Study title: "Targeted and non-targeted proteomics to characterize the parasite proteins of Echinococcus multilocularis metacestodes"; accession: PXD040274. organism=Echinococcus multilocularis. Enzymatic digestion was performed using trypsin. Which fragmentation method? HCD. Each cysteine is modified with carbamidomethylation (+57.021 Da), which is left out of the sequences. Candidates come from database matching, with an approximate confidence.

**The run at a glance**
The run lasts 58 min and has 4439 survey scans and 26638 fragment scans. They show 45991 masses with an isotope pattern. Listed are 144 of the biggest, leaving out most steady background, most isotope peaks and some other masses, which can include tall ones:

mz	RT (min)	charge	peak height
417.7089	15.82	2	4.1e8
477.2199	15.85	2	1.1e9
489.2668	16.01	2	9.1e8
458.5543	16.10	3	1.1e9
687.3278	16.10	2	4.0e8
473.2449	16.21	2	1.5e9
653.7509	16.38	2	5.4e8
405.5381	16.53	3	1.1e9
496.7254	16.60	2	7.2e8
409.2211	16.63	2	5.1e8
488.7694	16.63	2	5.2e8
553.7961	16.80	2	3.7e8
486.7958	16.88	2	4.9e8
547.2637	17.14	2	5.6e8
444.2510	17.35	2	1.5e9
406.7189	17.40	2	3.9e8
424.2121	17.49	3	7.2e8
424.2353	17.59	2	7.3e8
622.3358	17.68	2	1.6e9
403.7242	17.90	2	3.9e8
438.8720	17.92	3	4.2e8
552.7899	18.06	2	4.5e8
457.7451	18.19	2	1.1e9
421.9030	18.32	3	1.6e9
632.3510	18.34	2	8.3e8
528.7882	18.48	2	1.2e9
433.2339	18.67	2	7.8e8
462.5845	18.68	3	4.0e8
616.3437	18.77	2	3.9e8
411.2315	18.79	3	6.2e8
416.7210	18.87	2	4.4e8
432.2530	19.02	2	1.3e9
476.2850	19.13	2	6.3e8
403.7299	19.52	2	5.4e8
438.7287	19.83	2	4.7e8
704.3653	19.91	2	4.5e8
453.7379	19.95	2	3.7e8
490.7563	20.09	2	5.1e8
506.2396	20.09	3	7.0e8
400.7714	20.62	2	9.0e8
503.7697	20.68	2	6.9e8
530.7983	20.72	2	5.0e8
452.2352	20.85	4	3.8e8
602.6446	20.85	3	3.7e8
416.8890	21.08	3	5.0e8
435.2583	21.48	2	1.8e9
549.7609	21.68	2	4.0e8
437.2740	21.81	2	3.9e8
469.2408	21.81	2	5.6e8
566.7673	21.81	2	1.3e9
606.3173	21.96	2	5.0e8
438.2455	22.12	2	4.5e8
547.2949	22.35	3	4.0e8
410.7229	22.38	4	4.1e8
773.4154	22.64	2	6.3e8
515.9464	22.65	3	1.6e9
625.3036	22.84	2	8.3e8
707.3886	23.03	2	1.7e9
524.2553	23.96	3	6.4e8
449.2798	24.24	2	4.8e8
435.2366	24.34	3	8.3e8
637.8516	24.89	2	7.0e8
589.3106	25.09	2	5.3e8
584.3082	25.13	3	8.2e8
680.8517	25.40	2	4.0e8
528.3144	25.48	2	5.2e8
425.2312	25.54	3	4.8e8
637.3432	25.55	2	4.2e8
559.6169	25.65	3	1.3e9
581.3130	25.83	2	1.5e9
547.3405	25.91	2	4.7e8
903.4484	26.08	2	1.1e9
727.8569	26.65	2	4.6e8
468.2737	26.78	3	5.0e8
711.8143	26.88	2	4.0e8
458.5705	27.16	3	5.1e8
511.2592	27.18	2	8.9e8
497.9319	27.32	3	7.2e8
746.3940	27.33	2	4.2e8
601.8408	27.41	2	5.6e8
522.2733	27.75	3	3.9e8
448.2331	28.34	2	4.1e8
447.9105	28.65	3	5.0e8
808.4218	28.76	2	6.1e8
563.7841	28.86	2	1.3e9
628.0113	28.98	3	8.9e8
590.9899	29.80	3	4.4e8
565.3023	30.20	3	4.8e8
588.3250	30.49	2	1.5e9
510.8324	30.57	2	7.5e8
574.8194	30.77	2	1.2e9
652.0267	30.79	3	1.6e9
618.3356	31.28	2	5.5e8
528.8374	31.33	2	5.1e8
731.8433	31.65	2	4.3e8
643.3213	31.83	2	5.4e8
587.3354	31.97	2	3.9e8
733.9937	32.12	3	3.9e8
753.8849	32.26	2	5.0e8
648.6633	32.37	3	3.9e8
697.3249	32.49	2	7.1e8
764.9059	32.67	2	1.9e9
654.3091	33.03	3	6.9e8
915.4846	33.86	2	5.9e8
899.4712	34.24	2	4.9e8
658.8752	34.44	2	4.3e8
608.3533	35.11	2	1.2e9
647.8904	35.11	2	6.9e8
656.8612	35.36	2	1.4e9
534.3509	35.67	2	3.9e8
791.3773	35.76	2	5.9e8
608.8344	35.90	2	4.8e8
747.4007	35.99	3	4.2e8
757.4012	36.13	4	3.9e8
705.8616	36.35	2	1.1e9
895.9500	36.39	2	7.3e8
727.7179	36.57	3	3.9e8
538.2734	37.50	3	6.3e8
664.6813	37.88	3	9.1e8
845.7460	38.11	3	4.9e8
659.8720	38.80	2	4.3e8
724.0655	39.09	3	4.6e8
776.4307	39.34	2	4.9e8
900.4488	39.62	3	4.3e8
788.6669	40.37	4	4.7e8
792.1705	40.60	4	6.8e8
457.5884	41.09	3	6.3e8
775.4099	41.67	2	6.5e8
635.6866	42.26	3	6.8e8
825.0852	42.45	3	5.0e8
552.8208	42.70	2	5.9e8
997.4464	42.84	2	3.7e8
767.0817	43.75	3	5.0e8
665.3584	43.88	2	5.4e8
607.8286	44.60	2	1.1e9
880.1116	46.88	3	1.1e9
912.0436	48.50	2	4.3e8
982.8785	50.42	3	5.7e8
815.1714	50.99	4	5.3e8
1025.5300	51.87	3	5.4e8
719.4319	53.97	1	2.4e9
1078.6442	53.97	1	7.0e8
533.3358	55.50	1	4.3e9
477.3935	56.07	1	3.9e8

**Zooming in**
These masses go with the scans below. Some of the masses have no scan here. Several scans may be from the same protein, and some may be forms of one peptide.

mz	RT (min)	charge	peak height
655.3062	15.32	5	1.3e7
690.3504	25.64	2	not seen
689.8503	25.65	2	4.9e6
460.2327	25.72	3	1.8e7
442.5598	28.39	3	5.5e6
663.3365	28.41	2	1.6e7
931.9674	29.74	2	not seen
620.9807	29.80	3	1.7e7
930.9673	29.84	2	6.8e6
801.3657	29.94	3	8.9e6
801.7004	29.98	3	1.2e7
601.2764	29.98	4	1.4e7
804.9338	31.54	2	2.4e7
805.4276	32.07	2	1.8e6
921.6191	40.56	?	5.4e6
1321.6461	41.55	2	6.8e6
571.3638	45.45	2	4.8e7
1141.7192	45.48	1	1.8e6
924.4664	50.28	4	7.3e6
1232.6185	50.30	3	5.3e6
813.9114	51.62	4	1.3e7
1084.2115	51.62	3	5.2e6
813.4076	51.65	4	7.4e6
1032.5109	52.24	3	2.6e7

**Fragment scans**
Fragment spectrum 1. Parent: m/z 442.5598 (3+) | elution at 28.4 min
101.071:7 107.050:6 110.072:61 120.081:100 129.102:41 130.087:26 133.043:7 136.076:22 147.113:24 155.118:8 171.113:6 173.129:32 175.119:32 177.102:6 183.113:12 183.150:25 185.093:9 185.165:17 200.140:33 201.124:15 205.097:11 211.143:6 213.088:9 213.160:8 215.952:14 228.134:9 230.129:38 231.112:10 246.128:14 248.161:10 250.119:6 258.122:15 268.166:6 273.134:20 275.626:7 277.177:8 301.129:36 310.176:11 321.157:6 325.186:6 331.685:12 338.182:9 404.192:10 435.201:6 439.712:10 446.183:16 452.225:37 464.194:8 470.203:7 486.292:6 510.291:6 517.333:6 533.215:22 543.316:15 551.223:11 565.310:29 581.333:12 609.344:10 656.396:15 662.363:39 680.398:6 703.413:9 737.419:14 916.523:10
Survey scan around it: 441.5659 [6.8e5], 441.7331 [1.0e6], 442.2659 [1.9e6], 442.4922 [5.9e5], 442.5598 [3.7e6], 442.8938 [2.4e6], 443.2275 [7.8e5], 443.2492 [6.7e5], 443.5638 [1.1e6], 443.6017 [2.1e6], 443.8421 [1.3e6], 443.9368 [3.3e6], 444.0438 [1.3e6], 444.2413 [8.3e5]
Candidate: HYYSLPINYR
Certainty: near certain, 99%
Protein: 26S proteasome non-ATPase regulatory subunit 14 (EmuJ_001166800, A0A068XTY8)
Fragment ions: 110.072: imm. H | 136.076: imm. Y | 175.119: y1 | 273.134: a2 | 301.129: b2 | 321.157: y2-NH3 | 325.186: int(PIN) | 331.685: y5^2+ | 338.182: y2 | 435.201: y3-NH3 | 446.183: b3-H2O | 452.225: y3 | 464.194: b3 | 533.215: b4-H2O | 551.223: b4 | 565.310: y4 | 662.363: y5
Another precursor seems to contribute: FGVASLYK/2 at m/z 442.75, with 147.113: y1 | 205.097: b2 | 310.176: y2 | 510.291: y4 | 581.333: y5 | 680.398: y6 | 737.419: y7

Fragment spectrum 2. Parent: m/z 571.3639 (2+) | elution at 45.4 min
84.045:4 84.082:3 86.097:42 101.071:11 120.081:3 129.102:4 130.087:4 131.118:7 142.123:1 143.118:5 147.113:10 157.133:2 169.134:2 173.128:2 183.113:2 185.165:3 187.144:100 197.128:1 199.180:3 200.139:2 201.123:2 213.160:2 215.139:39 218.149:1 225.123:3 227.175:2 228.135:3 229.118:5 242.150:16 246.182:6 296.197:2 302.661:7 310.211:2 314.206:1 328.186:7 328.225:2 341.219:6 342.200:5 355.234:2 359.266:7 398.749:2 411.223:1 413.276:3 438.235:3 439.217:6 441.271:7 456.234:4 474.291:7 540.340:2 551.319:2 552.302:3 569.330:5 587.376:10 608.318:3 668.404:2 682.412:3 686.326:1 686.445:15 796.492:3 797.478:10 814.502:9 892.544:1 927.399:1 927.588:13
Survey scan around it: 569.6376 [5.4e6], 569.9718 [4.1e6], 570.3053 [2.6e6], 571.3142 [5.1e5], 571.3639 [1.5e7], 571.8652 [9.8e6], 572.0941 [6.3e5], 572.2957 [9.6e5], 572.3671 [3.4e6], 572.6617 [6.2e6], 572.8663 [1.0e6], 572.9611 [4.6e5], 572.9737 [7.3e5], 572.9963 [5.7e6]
Candidate: TLLQVLDLVK
Certainty: near certain, 99%
Protein: 26S proteasome non-ATPase regulatory subunit 14 (EmuJ_001166800, A0A068XTY8)
Fragment ions: 84.045: imm. Q-NH3 | 84.082: imm. K-NH3 | 86.097: imm. L/I | 101.071: imm. Q | 129.102: y1-H2O | 130.087: y1-NH3 | 147.113: y1 | 185.165: int(VL-CO) | 187.144: a2 | 197.128: b2-H2O | 199.180: int(LL-CO) | 200.139: int(QV-CO) | 201.123: int(LD-CO) | 213.160: int(VL) | 215.139: b2 | 227.175: int(LL) | 228.135: int(QV) | 229.118: int(LD) | 242.150: int(LQ) | 246.182: y2 | 310.211: b3-H2O | 328.186: int(VLD) | 328.225: b3 | 341.219: int(LQV) | 342.200: int(LDL) | 355.234: int(LLQ) | 359.266: y3 | 398.749: y7-H2O^2+ | 441.271: int(VLDL) | 474.291: y4 | 587.376: y5 | 686.445: y6 | 796.492: y7-H2O | 797.478: y7-NH3 | 814.502: y7 | 927.588: y8

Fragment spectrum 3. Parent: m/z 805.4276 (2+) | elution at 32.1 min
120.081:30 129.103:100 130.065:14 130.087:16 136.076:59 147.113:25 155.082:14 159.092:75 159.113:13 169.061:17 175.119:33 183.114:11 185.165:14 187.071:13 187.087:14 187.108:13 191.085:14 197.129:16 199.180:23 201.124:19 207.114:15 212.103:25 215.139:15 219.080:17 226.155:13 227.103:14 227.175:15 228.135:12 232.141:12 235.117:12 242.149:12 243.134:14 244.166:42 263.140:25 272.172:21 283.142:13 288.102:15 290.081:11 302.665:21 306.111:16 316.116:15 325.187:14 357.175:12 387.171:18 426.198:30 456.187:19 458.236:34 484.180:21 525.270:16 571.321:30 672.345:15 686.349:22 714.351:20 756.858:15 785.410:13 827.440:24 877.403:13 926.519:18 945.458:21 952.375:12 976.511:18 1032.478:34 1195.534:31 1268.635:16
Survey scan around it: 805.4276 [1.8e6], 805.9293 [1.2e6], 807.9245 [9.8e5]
Candidate: LINPNMVIANQEPR selected as M+1
Certainty: toss-up, 55%
Could also be: LIN(deam)PNMVIANQEPR (long shot, 25%)
Protein: 26S proteasome non-ATPase regulatory subunit 14 (EmuJ_001166800, A0A068XTY8), if the peptide is right
Fragment ions, taking the likeliest candidate: 175.119: y1 | 199.180: a2 | 227.175: b2 | 272.172: y2 | 714.351: y6 | 827.440: y7 | 926.519: y8 | 1268.635: y11

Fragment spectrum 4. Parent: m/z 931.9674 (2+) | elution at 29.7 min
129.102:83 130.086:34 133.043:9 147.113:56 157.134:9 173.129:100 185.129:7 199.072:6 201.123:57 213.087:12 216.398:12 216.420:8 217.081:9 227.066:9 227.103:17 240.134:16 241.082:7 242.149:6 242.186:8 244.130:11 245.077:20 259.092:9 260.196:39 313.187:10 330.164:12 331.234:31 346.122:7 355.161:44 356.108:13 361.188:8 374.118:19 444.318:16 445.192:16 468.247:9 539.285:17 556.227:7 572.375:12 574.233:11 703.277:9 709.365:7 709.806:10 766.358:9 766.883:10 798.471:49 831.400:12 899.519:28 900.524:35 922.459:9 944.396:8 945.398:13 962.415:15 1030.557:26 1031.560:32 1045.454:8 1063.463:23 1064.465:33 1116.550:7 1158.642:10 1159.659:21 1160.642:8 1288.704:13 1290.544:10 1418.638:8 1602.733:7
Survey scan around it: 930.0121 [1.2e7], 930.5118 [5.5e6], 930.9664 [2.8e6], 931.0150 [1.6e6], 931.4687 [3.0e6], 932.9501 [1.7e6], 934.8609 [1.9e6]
Candidate: SLEDEEKMTPEQLAIK selected as M+2
Certainty: near certain, 99%
Protein: 26S proteasome non-ATPase regulatory subunit 14 (EmuJ_001166800, A0A068XTY8)
Fragment ions: 129.102: y1-H2O | 130.086: y1-NH3 | 147.113: y1 | 157.134: int(LA-CO) | 173.129: a2 | 185.129: int(LA) | 201.123: b2 | 217.081: int(ED-CO) | 227.066: int(ED-H2O) | 227.103: int(PE) | 241.082: int(EE-H2O) | 242.149: int(QL) | 242.186: y2-H2O | 245.077: int(ED) | 259.092: int(EE) | 260.196: y2 | 313.187: int(QLA) | 330.164: b3 | 331.234: y3 | 355.161: int(PEQ) | 356.108: int(EDE-H2O) | 361.188: int(KMT) | 374.118: int(EDE) | 444.318: y4 | 445.192: b4 | 468.247: int(PEQL) | 539.285: int(PEQLA) | 556.227: b5-H2O | 572.375: y5 | 574.233: b5 | 703.277: b6 | 798.471: y7 | 899.519: y8 | 900.524: y8 isotope | 922.459: parent-NH3^2+ | 944.396: b8-H2O | 945.398: b8-H2O isotope | 962.415: b8 | 1030.557: y9 | 1031.560: y9 isotope | 1045.454: b9-H2O | 1063.463: b9 | 1064.465: b9 isotope | 1158.642: y10

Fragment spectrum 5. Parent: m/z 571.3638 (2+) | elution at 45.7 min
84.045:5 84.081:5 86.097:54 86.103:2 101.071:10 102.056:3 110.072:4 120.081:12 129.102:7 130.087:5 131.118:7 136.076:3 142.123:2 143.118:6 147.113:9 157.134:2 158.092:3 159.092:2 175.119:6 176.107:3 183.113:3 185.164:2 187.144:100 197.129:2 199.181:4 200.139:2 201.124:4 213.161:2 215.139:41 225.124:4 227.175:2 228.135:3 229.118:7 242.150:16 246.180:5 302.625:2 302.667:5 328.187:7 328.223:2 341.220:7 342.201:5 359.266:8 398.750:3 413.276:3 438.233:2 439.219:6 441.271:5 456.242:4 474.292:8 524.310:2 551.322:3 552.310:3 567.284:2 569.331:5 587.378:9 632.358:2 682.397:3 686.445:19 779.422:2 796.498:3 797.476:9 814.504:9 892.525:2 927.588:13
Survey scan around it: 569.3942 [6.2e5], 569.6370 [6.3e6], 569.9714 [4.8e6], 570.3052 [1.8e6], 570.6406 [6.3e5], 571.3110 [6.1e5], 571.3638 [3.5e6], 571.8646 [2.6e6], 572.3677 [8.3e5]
Same precursor as scan 2 and at about the same time. Shared peaks include scan 2's y1, y2, y3, y4, y5, y6, y7 and y8.
Candidate: TLLQVLDLVK
Certainty: near certain, 99%
Protein: 26S proteasome non-ATPase regulatory subunit 14 (EmuJ_001166800, A0A068XTY8)
Fragment ions: 84.045: imm. Q-NH3 | 84.081: imm. K-NH3 | 86.097: imm. L/I | 101.071: imm. Q | 129.102: y1-H2O | 130.087: y1-NH3 | 147.113: y1 | 185.164: int(VL-CO) | 187.144: a2 | 197.129: b2-H2O | 199.181: int(LL-CO) | 200.139: int(QV-CO) | 201.124: int(LD-CO) | 213.161: int(VL) | 215.139: b2 | 227.175: int(LL) | 228.135: int(QV) | 229.118: int(LD) | 242.150: int(LQ) | 246.180: y2 | 328.187: int(VLD) | 328.223: b3 | 341.220: int(LQV) | 342.201: int(LDL) | 359.266: y3 | 398.750: y7-H2O^2+ | 441.271: int(VLDL) | 474.292: y4 | 587.378: y5 | 686.445: y6 | 796.498: y7-H2O | 797.476: y7-NH3 | 814.504: y7 | 927.588: y8

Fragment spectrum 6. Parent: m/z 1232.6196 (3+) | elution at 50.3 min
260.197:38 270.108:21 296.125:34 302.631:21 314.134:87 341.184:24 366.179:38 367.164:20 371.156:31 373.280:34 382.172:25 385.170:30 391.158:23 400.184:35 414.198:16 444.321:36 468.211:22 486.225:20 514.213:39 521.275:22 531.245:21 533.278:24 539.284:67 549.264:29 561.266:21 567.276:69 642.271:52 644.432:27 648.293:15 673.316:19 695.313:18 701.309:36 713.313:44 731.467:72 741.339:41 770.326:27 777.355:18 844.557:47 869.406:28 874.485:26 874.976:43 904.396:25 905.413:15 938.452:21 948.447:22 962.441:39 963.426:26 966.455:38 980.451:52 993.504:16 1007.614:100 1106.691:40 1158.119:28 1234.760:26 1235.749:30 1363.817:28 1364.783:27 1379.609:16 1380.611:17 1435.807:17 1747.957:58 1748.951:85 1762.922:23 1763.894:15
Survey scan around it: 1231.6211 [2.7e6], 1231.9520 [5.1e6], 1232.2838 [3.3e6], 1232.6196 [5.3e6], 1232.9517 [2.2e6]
Candidate: FGADGLSFGQPSSQPTDGPVPDTAEQVYISSLALLK selected as M+3
Certainty: toss-up, 60%
Could also be: FGADGLSFGQPSSQPTDGPVPDTAEQ(deam)VYISSLALLK selected as M+2 (long shot, 25%)
Protein: 26S proteasome non-ATPase regulatory subunit 14 (EmuJ_001166800, A0A068XTY8)
Fragment ions, taking the likeliest candidate: 260.197: y2 | 270.108: int(DGP) | 296.125: int(PTD-H2O) | 314.134: int(PTD) | 371.156: int(PTDG) | 373.280: y3 | 385.170: int(PDTA) | 391.158: b4 | 400.184: int(QPSS) | 414.198: int(SQPT) | 444.321: y4 | 468.211: int(PTDGP) | 514.213: int(PDTAE) | 561.266: b6 | 567.276: int(PTDGPV) | 642.271: int(PDTAEQ) | 644.432: y6 | 648.293: b7 | 731.467: y7 | 777.355: b8-H2O | 844.557: y8 | 874.485: y16^2+ | 962.441: b10-H2O | 963.426: b10-NH3 | 980.451: b10 | 1007.614: y9 | 1106.691: y10 | 1234.760: y11 | 1379.609: b14 | 1380.611: b14 isotope | 1747.957: y16 | 1748.951: y16 isotope

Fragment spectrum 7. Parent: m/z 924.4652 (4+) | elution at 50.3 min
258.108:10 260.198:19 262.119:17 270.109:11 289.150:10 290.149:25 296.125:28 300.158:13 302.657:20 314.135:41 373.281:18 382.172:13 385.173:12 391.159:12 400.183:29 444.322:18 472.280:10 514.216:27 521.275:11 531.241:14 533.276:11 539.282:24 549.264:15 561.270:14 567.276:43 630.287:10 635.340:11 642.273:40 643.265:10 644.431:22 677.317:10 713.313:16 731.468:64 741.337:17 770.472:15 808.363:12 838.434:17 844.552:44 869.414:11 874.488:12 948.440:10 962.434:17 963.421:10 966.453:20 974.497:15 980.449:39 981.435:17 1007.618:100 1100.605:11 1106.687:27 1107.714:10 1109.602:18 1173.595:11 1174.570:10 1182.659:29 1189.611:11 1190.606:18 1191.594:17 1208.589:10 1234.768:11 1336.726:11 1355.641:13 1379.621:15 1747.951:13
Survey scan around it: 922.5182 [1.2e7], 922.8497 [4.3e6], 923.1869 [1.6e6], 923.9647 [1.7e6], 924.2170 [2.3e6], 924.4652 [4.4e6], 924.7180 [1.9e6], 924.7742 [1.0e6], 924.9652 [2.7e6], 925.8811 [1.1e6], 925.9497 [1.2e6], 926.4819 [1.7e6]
Candidate: FGADGLSFGQPSSQPTDGPVPDTAEQVYISSLALLK selected as M+2
Certainty: very likely, 90%
Protein: 26S proteasome non-ATPase regulatory subunit 14 (EmuJ_001166800, A0A068XTY8)
Fragment ions: 260.198: y2 | 270.109: int(DGP) | 296.125: int(PTD-H2O) | 314.135: int(PTD) | 373.281: y3 | 385.173: int(PDTA) | 391.159: b4 | 400.183: int(QPSS) | 444.322: y4 | 514.216: int(PDTAE) | 533.276: a6 | 561.270: b6 | 567.276: int(PTDGPV) | 630.287: b7-H2O | 642.273: int(PDTAEQ) | 644.431: y6 | 731.468: y7 | 844.552: y8 | 874.488: y16^2+ | 962.434: b10-H2O | 963.421: b10-NH3 | 980.449: b10 | 1007.618: y9 | 1106.687: y10 | 1379.621: b14 | 1747.951: y16

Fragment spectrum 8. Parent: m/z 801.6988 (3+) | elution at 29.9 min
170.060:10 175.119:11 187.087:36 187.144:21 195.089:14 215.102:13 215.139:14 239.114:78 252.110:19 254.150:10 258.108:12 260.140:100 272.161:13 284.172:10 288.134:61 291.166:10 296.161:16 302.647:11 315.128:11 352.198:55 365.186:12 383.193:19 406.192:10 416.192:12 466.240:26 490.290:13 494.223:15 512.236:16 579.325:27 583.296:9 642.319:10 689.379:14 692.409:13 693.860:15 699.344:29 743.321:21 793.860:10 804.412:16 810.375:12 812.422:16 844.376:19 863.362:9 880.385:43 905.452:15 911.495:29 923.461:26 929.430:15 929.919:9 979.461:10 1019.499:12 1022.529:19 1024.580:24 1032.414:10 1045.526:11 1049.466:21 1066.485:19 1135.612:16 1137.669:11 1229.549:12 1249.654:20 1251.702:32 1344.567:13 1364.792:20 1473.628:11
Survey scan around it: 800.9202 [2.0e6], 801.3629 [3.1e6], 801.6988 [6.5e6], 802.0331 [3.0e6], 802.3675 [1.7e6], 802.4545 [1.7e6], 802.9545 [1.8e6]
Candidate: TWQEGLTLEDYSVHCNANHK selected as M+1
Certainty: near certain, 99%
Protein: 26S proteasome non-ATPase regulatory subunit 14 (EmuJ_001166800, A0A068XTY8)
Fragment ions: 254.150: int(GLT-H2O) | 260.140: a2 | 272.161: int(GLT) | 284.172: y2 | 288.134: b2 | 315.128: int(QEG) | 416.192: b3 | 583.296: y5 | 743.321: y6 | 793.860: y13^2+ | 844.376: y14^2+ | 863.362: y7-NH3 | 880.385: y7 | 929.430: y16^2+ | 979.461: y8 | 1049.466: y9-NH3 | 1066.485: y9 | 1229.549: y10 | 1344.567: y11 | 1473.628: y12

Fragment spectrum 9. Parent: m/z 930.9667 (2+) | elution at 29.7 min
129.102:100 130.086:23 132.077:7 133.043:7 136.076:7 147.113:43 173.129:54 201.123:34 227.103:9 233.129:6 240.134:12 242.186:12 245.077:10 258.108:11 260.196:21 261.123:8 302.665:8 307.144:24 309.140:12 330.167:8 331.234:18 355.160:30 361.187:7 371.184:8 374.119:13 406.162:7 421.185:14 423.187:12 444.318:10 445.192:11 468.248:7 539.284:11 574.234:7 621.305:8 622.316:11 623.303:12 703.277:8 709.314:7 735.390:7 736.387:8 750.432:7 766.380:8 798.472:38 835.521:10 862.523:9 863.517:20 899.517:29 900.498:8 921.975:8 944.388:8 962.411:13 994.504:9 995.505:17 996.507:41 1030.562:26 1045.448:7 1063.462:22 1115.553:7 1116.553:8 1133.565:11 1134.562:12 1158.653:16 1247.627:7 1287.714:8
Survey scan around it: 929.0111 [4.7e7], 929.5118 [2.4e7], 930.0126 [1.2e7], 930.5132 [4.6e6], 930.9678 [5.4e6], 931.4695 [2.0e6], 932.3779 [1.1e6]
Candidate: SLEDEEKMTPEQLAIK
Certainty: near certain, 99%
Protein: 26S proteasome non-ATPase regulatory subunit 14 (EmuJ_001166800, A0A068XTY8)
Fragment ions: 129.102: y1-H2O | 130.086: y1-NH3 | 147.113: y1 | 173.129: a2 | 201.123: b2 | 227.103: int(PE) | 242.186: y2-H2O | 245.077: int(ED) | 258.108: int(EQ) | 260.196: y2 | 330.167: b3 | 331.234: y3 | 355.160: int(PEQ) | 361.187: int(KMT) | 374.119: int(EDE) | 444.318: y4 | 445.192: b4 | 468.248: int(PEQL) | 539.284: int(PEQLA) | 574.234: b5 | 703.277: b6 | 709.314: b12^2+ | 766.380: y13^2+ | 798.472: y7 | 899.517: y8 | 962.411: b8 | 1030.562: y9 | 1045.448: b9-H2O | 1063.462: b9 | 1158.653: y10

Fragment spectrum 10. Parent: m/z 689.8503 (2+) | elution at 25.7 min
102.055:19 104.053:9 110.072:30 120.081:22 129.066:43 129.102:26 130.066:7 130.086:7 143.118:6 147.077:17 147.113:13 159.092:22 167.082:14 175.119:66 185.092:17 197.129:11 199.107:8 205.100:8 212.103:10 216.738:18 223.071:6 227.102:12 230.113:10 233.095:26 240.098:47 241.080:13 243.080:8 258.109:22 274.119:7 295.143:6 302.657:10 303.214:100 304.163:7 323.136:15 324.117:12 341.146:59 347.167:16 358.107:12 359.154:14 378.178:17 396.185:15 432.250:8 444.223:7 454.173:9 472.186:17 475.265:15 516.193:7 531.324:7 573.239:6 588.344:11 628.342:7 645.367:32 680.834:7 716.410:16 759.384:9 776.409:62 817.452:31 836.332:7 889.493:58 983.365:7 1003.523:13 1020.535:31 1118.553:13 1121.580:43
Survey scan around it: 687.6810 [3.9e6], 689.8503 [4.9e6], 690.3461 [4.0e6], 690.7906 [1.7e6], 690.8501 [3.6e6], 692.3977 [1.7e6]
Candidate: EQTMLMNLDKR
Certainty: very likely, 90%
Protein: 26S proteasome non-ATPase regulatory subunit 14 (EmuJ_001166800, A0A068XTY8)
Fragment ions: 102.055: a1 | 104.053: imm. M | 175.119: y1 | 205.100: int(TM-CO) | 230.113: a2 | 233.095: int(TM) | 240.098: b2-H2O | 241.080: b2-NH3 | 258.109: b2 | 303.214: y2 | 341.146: b3-H2O | 359.154: b3 | 472.186: b4-H2O | 531.324: y4 | 628.342: y5-NH3 | 645.367: y5 | 680.834: parent-H2O^2+ | 759.384: y6-NH3 | 776.409: y6 | 889.493: y7 | 1020.535: y8 | 1121.580: y9
Another precursor seems to contribute: EMDWTQIKGDR/2 at m/z 689.83, with 347.167: y3 | 475.265: y4 | 588.344: y5 | 716.410: y6 | 817.452: y7 | 1118.553: y9

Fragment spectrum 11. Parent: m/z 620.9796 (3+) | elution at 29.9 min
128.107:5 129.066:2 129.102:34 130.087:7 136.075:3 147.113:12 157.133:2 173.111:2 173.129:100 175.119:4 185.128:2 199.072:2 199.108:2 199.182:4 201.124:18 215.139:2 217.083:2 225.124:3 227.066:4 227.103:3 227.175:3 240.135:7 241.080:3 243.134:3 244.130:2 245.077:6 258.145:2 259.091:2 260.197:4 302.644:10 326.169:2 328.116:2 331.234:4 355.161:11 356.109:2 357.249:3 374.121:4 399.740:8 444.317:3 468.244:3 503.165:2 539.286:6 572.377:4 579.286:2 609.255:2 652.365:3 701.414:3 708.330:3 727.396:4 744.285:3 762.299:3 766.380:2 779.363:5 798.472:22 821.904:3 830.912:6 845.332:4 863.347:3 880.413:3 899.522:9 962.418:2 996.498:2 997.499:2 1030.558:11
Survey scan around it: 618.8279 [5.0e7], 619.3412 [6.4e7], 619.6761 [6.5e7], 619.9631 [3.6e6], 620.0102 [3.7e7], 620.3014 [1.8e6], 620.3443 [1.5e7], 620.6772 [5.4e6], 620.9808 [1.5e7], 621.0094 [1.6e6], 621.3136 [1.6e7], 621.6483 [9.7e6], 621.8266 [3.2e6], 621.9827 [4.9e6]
The same neutral mass as scan 9, at another charge and at about the same time. Shared peaks include that scan's y1, y2, y3, y4, y7, y8, y9 and y13^2+.
Candidate: SLEDEEKMTPEQLAIK
Certainty: near certain, 99%
Protein: 26S proteasome non-ATPase regulatory subunit 14 (EmuJ_001166800, A0A068XTY8)
Fragment ions: 129.102: y1-H2O | 130.087: y1-NH3 | 147.113: y1 | 157.133: int(LA-CO) | 173.129: a2 | 185.128: int(LA) | 199.108: int(TP) | 201.124: b2 | 215.139: int(LE-CO) | 217.083: int(ED-CO) | 225.124: int(LE-H2O) | 227.066: int(ED-H2O) | 227.103: int(PE) | 240.135: int(EK-H2O) | 241.080: int(EE-H2O) | 243.134: int(LE) | 245.077: int(ED) | 258.145: int(EK) | 259.091: int(EE) | 260.197: y2 | 331.234: y3 | 355.161: int(PEQ) | 356.109: int(EDE-H2O) | 374.121: int(EDE) | 399.740: y7^2+ | 444.317: y4 | 468.244: int(PEQL) | 503.165: int(EDEE) | 539.286: int(PEQLA) | 572.377: y5 | 652.365: int(PEQLAI) | 701.414: y6 | 766.380: y13^2+ | 798.472: y7 | 821.904: y14-H2O^2+ | 830.912: y14^2+ | 899.522: y8 | 962.418: b8 | 1030.558: y9

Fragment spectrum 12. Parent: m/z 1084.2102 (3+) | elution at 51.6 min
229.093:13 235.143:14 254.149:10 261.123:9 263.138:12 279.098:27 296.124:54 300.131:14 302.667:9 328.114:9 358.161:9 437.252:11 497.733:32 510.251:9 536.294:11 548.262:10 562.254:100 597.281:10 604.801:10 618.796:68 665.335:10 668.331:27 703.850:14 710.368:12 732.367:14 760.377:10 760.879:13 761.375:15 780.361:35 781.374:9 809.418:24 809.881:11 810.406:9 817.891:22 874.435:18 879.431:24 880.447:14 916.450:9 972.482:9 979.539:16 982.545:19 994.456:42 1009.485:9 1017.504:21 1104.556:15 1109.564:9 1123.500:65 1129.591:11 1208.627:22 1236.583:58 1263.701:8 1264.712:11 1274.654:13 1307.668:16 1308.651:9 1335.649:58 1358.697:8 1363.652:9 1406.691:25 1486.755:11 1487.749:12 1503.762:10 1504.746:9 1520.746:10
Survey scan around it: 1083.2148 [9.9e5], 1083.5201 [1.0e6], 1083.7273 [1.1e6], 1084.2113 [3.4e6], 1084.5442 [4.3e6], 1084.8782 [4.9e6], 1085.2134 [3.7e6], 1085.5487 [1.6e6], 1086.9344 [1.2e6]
Candidate: RHLEEDVDELVANNITQGLGAMLHSLVYN
Certainty: near certain, 99%
Protein: 26S proteasome non-ATPase regulatory subunit 14 (EmuJ_001166800, A0A068XTY8)
Fragment ions: 229.093: int(NN) | 235.143: int(VY-CO) | 263.138: int(VY) | 279.098: y2-NH3 | 296.124: y2 | 300.131: int(ANN) | 358.161: int(DEL) | 437.252: int(HSLV) | 497.733: b8^2+ | 536.294: b4 | 562.254: b9^2+ | 618.796: b10^2+ | 665.335: b5 | 668.331: b11^2+ | 703.850: b12^2+ | 732.367: y6 | 780.361: b6 | 817.891: b14^2+ | 874.435: b15^2+ | 879.431: b7 | 916.450: b16-NH3^2+ | 994.456: b8 | 1017.504: b18^2+ | 1104.556: y10 | 1123.500: b9 | 1236.583: b10 | 1274.654: y12 | 1335.649: b11 | 1363.652: b25-NH3^2+ | 1406.691: b12 | 1503.762: y14 | 1520.746: b13

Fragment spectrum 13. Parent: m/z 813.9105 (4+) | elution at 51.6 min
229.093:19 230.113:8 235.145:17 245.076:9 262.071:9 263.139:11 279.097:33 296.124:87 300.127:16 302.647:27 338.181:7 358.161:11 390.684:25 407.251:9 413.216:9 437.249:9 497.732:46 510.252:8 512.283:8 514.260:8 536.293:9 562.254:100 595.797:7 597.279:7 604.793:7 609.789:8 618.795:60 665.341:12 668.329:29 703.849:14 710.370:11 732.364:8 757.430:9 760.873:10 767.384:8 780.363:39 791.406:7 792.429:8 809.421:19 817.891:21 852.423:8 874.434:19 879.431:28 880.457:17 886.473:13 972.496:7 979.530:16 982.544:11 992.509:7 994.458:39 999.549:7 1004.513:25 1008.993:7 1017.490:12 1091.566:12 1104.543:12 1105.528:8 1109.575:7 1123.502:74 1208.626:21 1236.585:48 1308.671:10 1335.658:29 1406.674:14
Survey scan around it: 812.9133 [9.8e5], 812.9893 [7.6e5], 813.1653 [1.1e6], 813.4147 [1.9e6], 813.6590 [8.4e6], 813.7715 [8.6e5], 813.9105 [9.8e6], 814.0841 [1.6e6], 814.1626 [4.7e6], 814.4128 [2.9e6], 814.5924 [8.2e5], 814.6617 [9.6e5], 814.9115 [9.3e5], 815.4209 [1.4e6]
Candidate: RHLEEDVDELVANNITQGLGAMLHSLVYN selected as M+2
Certainty: near certain, 98%
Protein: 26S proteasome non-ATPase regulatory subunit 14 (EmuJ_001166800, A0A068XTY8)
Fragment ions: 229.093: int(NN) | 230.113: int(TQ) | 235.145: int(VY-CO) | 245.076: int(ED) | 263.139: int(VY) | 279.097: y2-NH3 | 296.124: y2 | 300.127: int(ANN) | 338.181: int(LHS) | 358.161: int(DEL) | 390.684: b6^2+ | 407.251: b3 | 413.216: int(ANNI) | 437.249: int(HSLV) | 497.732: b8^2+ | 536.293: b4 | 562.254: b9^2+ | 609.789: b10-H2O^2+ | 618.795: b10^2+ | 665.341: b5 | 668.329: b11^2+ | 703.849: b12^2+ | 732.364: y6 | 760.873: b13^2+ | 780.363: b6 | 817.891: b14^2+ | 874.434: b15^2+ | 879.431: b7 | 994.458: b8 | 1008.993: b18-NH3^2+ | 1017.490: b18^2+ | 1104.543: y10 | 1123.502: b9 | 1236.585: b10 | 1335.658: b11

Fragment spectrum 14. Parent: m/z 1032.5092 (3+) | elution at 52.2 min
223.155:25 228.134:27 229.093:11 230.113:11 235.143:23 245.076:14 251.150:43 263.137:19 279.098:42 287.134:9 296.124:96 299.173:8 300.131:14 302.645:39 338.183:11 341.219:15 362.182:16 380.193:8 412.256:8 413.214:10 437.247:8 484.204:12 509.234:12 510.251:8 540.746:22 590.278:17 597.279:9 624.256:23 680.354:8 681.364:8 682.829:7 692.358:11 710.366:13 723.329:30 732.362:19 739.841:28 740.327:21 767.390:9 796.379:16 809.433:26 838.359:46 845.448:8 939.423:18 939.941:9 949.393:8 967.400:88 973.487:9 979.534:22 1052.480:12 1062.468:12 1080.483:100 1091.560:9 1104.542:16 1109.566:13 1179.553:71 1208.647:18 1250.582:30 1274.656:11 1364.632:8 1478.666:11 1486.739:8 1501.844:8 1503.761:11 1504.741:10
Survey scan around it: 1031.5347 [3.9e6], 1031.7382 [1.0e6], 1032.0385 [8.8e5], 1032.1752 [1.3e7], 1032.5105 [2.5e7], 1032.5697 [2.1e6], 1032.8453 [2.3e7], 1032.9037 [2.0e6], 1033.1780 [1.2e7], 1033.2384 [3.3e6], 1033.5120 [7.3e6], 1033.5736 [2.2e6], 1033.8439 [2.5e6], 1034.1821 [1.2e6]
Candidate: HLEEDVDELVANNITQGLGAMLHSLVYN selected as M+1
Certainty: likely, 80%
Could also be: HLEEDVDELVANNITQ(deam)GLGAMLHSLVYN (long shot, 10%)
Protein: 26S proteasome non-ATPase regulatory subunit 14 (EmuJ_001166800, A0A068XTY8)
Fragment ions, taking the likeliest candidate: 223.155: a2 | 228.134: int(NI) | 229.093: int(NN) | 230.113: int(TQ) | 235.143: int(VY-CO) | 245.076: int(ED) | 251.150: b2 | 263.137: int(VY) | 279.098: y2-NH3 | 287.134: int(TQG) | 296.124: y2 | 299.173: int(QGL) | 300.131: int(ANN) | 338.183: int(LHS) | 362.182: b3-H2O | 380.193: b3 | 413.214: int(ANNI) | 437.247: int(HSLV) | 484.204: b8^2+ | 509.234: b4 | 540.746: b9^2+ | 590.278: b10^2+ | 624.256: b5 | 723.329: b6 | 732.362: y6 | 739.841: b13^2+ | 796.379: b14^2+ | 838.359: b7 | 845.448: y7 | 949.393: b8-H2O | 967.400: b8 | 1062.468: b9-H2O | 1080.483: b9 | 1104.542: y10 | 1179.553: b10 | 1250.582: b11 | 1274.656: y12 | 1364.632: b12 | 1478.666: b13 | 1486.739: y14-NH3 | 1503.761: y14

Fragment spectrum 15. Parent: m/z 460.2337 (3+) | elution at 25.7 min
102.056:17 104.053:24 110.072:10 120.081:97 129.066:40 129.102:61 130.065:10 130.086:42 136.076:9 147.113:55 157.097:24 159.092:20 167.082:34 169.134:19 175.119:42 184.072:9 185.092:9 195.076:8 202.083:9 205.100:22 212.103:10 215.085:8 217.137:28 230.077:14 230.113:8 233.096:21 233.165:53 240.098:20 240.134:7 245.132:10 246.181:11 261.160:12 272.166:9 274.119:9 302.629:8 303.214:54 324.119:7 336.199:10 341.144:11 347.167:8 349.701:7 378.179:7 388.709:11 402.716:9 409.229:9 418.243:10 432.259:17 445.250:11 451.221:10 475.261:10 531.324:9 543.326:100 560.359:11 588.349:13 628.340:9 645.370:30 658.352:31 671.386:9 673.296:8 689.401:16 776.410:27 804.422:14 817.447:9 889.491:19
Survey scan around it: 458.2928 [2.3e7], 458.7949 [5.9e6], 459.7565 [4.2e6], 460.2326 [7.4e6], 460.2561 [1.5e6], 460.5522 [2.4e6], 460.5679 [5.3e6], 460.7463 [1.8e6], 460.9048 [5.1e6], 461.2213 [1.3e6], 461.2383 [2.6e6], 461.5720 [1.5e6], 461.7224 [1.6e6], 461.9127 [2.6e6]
The same neutral mass as scan 10, in a different charge state and at about the same time. Shared peaks include scan 10's y1, y2, y4, y5, y6 and y7.
Candidate: EQTMLMNLDKR
Certainty: near certain, 99%
Protein: 26S proteasome non-ATPase regulatory subunit 14 (EmuJ_001166800, A0A068XTY8)
Fragment ions: 102.056: a1 | 104.053: imm. M | 175.119: y1 | 230.113: a2 | 240.098: b2-H2O | 303.214: y2 | 341.144: b3-H2O | 388.709: y6^2+ | 418.243: y3 | 445.250: y7^2+ | 531.324: y4 | 628.340: y5-NH3 | 645.370: y5 | 776.410: y6 | 889.491: y7
Another precursor seems to contribute: EMDWTQIKGDR/3 at m/z 460.22, with 347.167: y3 | 475.261: y4 | 588.349: y5 | 817.447: y7

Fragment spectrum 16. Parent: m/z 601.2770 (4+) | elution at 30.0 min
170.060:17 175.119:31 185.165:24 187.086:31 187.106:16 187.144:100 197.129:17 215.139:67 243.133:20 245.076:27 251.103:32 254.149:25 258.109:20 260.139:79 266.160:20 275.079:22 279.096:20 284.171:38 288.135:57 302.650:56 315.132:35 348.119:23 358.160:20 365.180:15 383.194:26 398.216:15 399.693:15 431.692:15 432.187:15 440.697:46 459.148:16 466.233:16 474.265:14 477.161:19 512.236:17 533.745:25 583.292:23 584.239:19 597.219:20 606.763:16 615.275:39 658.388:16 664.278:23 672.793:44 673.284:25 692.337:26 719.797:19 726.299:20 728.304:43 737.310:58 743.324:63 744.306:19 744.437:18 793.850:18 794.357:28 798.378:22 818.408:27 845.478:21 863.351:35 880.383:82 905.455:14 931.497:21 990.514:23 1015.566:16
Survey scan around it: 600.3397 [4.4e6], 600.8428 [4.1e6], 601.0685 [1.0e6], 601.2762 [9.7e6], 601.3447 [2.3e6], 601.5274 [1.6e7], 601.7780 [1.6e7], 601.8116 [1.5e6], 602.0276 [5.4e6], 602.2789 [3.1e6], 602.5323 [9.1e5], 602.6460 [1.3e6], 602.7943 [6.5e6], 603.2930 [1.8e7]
Candidate: TWQEGLTLEDYSVHCNANHK
Certainty: near certain, 99%
Protein: 26S proteasome non-ATPase regulatory subunit 14 (EmuJ_001166800, A0A068XTY8)
Fragment ions: 187.106: int(SV) | 187.144: int(LT-CO) | 197.129: int(LT-H2O) | 215.139: int(LT) | 243.133: int(LE) | 245.076: int(ED) | 251.103: int(YS) | 258.109: int(QE) | 260.139: a2 | 266.160: y2-H2O | 275.079: int(CN) | 279.096: int(DY) | 284.171: y2 | 288.135: b2 | 358.160: int(LED) | 398.216: y3 | 432.187: y7-NH3^2+ | 440.697: y7^2+ | 533.745: y9^2+ | 583.292: y5 | 584.239: b5-H2O | 606.763: y10-NH3^2+ | 615.275: y10^2+ | 664.278: y11-NH3^2+ | 672.793: y11^2+ | 726.299: y6-NH3 | 728.304: y12-H2O^2+ | 737.310: y12^2+ | 743.324: y6 | 793.850: y13^2+ | 794.357: y13^2+ isotope | 798.378: b7-H2O | 863.351: y7-NH3 | 880.383: y7

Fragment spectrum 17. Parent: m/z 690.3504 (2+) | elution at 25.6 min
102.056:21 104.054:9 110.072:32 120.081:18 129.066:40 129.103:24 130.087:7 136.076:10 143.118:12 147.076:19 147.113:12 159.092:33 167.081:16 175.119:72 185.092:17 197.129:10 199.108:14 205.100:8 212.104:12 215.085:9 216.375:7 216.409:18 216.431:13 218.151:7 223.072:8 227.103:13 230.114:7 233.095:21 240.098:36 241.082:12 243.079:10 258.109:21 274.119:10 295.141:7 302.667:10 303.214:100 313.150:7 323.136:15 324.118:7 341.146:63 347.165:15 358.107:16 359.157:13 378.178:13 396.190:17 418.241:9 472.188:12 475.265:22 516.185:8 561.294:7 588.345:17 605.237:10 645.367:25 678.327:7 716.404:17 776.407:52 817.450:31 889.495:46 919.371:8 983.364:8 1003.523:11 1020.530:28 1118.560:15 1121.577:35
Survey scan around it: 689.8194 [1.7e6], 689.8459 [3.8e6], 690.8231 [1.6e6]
Candidate: EQTMLMNLDKR selected as M+1
Certainty: very likely, 90%
Protein: 26S proteasome non-ATPase regulatory subunit 14 (EmuJ_001166800, A0A068XTY8)
Fragment ions: 102.056: a1 | 104.054: imm. M | 175.119: y1 | 205.100: int(TM-CO) | 215.085: int(TM-H2O) | 230.114: a2 | 233.095: int(TM) | 240.098: b2-H2O | 241.082: b2-NH3 | 258.109: b2 | 303.214: y2 | 341.146: b3-H2O | 359.157: b3 | 418.241: y3 | 472.188: b4-H2O | 561.294: y9^2+ | 645.367: y5 | 776.407: y6 | 889.495: y7 | 1020.530: y8 | 1121.577: y9

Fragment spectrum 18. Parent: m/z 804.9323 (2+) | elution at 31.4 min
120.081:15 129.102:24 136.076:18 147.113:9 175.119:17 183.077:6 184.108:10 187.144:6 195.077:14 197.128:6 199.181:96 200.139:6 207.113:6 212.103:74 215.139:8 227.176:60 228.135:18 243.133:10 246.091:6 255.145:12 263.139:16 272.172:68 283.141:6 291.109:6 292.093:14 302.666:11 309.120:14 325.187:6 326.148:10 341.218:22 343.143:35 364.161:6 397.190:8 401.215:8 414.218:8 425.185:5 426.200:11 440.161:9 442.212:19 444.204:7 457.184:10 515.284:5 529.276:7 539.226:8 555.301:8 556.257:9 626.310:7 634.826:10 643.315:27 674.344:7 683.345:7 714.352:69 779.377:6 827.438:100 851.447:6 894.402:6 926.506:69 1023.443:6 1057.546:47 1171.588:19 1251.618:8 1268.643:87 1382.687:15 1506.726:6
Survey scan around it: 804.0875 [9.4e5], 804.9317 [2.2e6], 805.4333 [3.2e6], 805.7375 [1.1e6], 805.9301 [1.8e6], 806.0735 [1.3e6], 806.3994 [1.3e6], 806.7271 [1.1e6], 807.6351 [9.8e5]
Candidate: LINPNMVIANQEPR
Certainty: near certain, 99%
Protein: 26S proteasome non-ATPase regulatory subunit 14 (EmuJ_001166800, A0A068XTY8)
Fragment ions: 175.119: y1 | 184.108: int(NP-CO) | 199.181: a2 | 200.139: int(IN-CO) | 212.103: int(NP) | 227.176: b2 | 228.135: int(IN) | 246.091: int(NM) | 255.145: y2-NH3 | 272.172: y2 | 325.187: int(INP) | 326.148: int(NPN) | 341.218: b3 | 343.143: int(PNM) | 401.215: y3 | 414.218: y7^2+ | 442.212: int(PNMV) | 457.184: int(NPNM) | 529.276: y4 | 626.310: y11-NH3^2+ | 634.826: y11^2+ | 643.315: y5 | 714.352: y6 | 827.438: y7 | 926.506: y8 | 1057.546: y9 | 1171.588: y10 | 1251.618: y11-NH3 | 1268.643: y11 | 1382.687: y12

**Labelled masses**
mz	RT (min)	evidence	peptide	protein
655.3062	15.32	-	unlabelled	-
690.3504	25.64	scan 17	EQTMLMNLDKR selected as M+1	26S proteasome non-ATPase regulatory subunit 14 (A0A068XTY8)
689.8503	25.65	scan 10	EQTMLMNLDKR	26S proteasome non-ATPase regulatory subunit 14 (A0A068XTY8)
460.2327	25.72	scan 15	EQTMLMNLDKR	26S proteasome non-ATPase regulatory subunit 14 (A0A068XTY8)
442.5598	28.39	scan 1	HYYSLPINYR	26S proteasome non-ATPase regulatory subunit 14 (A0A068XTY8)
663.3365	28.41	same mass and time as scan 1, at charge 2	HYYSLPINYR	26S proteasome non-ATPase regulatory subunit 14 (A0A068XTY8)
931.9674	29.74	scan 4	SLEDEEKMTPEQLAIK selected as M+2	26S proteasome non-ATPase regulatory subunit 14 (A0A068XTY8)
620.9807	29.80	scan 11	SLEDEEKMTPEQLAIK	26S proteasome non-ATPase regulatory subunit 14 (A0A068XTY8)
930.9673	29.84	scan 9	SLEDEEKMTPEQLAIK	26S proteasome non-ATPase regulatory subunit 14 (A0A068XTY8)
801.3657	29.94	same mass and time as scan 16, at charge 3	TWQEGLTLEDYSVHCNANHK	26S proteasome non-ATPase regulatory subunit 14 (A0A068XTY8)
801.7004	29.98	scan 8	TWQEGLTLEDYSVHCNANHK selected as M+1	26S proteasome non-ATPase regulatory subunit 14 (A0A068XTY8)
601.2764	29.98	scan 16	TWQEGLTLEDYSVHCNANHK	26S proteasome non-ATPase regulatory subunit 14 (A0A068XTY8)
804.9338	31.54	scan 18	LINPNMVIANQEPR	26S proteasome non-ATPase regulatory subunit 14 (A0A068XTY8)
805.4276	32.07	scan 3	LINPNMVIANQEPR selected as M+1 (uncertain)	26S proteasome non-ATPase regulatory subunit 14 (A0A068XTY8), if the peptide is right
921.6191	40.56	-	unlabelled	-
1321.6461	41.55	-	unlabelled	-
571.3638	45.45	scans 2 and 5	TLLQVLDLVK	26S proteasome non-ATPase regulatory subunit 14 (A0A068XTY8)
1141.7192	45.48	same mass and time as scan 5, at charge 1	TLLQVLDLVK	26S proteasome non-ATPase regulatory subunit 14 (A0A068XTY8)
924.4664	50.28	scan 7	FGADGLSFGQPSSQPTDGPVPDTAEQVYISSLALLK selected as M+2	26S proteasome non-ATPase regulatory subunit 14 (A0A068XTY8)
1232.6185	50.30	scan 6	FGADGLSFGQPSSQPTDGPVPDTAEQVYISSLALLK selected as M+3 (uncertain)	26S proteasome non-ATPase regulatory subunit 14 (A0A068XTY8)
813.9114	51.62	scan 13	RHLEEDVDELVANNITQGLGAMLHSLVYN selected as M+2	26S proteasome non-ATPase regulatory subunit 14 (A0A068XTY8)
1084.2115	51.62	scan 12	RHLEEDVDELVANNITQGLGAMLHSLVYN	26S proteasome non-ATPase regulatory subunit 14 (A0A068XTY8)
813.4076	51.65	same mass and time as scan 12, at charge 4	RHLEEDVDELVANNITQGLGAMLHSLVYN	26S proteasome non-ATPase regulatory subunit 14 (A0A068XTY8)
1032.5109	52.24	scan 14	HLEEDVDELVANNITQGLGAMLHSLVYN selected as M+1 (uncertain)	26S proteasome non-ATPase regulatory subunit 14 (A0A068XTY8)

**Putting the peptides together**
- Scans 1, 2, 4, 5, 6, 7, 8, 9, 10, 11, 12, 13, 14, 15, 16, 17 and 18: 9 peptides of 26S proteasome non-ATPase regulatory subunit 14 (EmuJ_001166800, A0A068XTY8). These scans cover residues 7-42, 165-178, 202-211, 216-256, 261-276 and 285-313 of its 313 residues. Scan 3 may belong here too.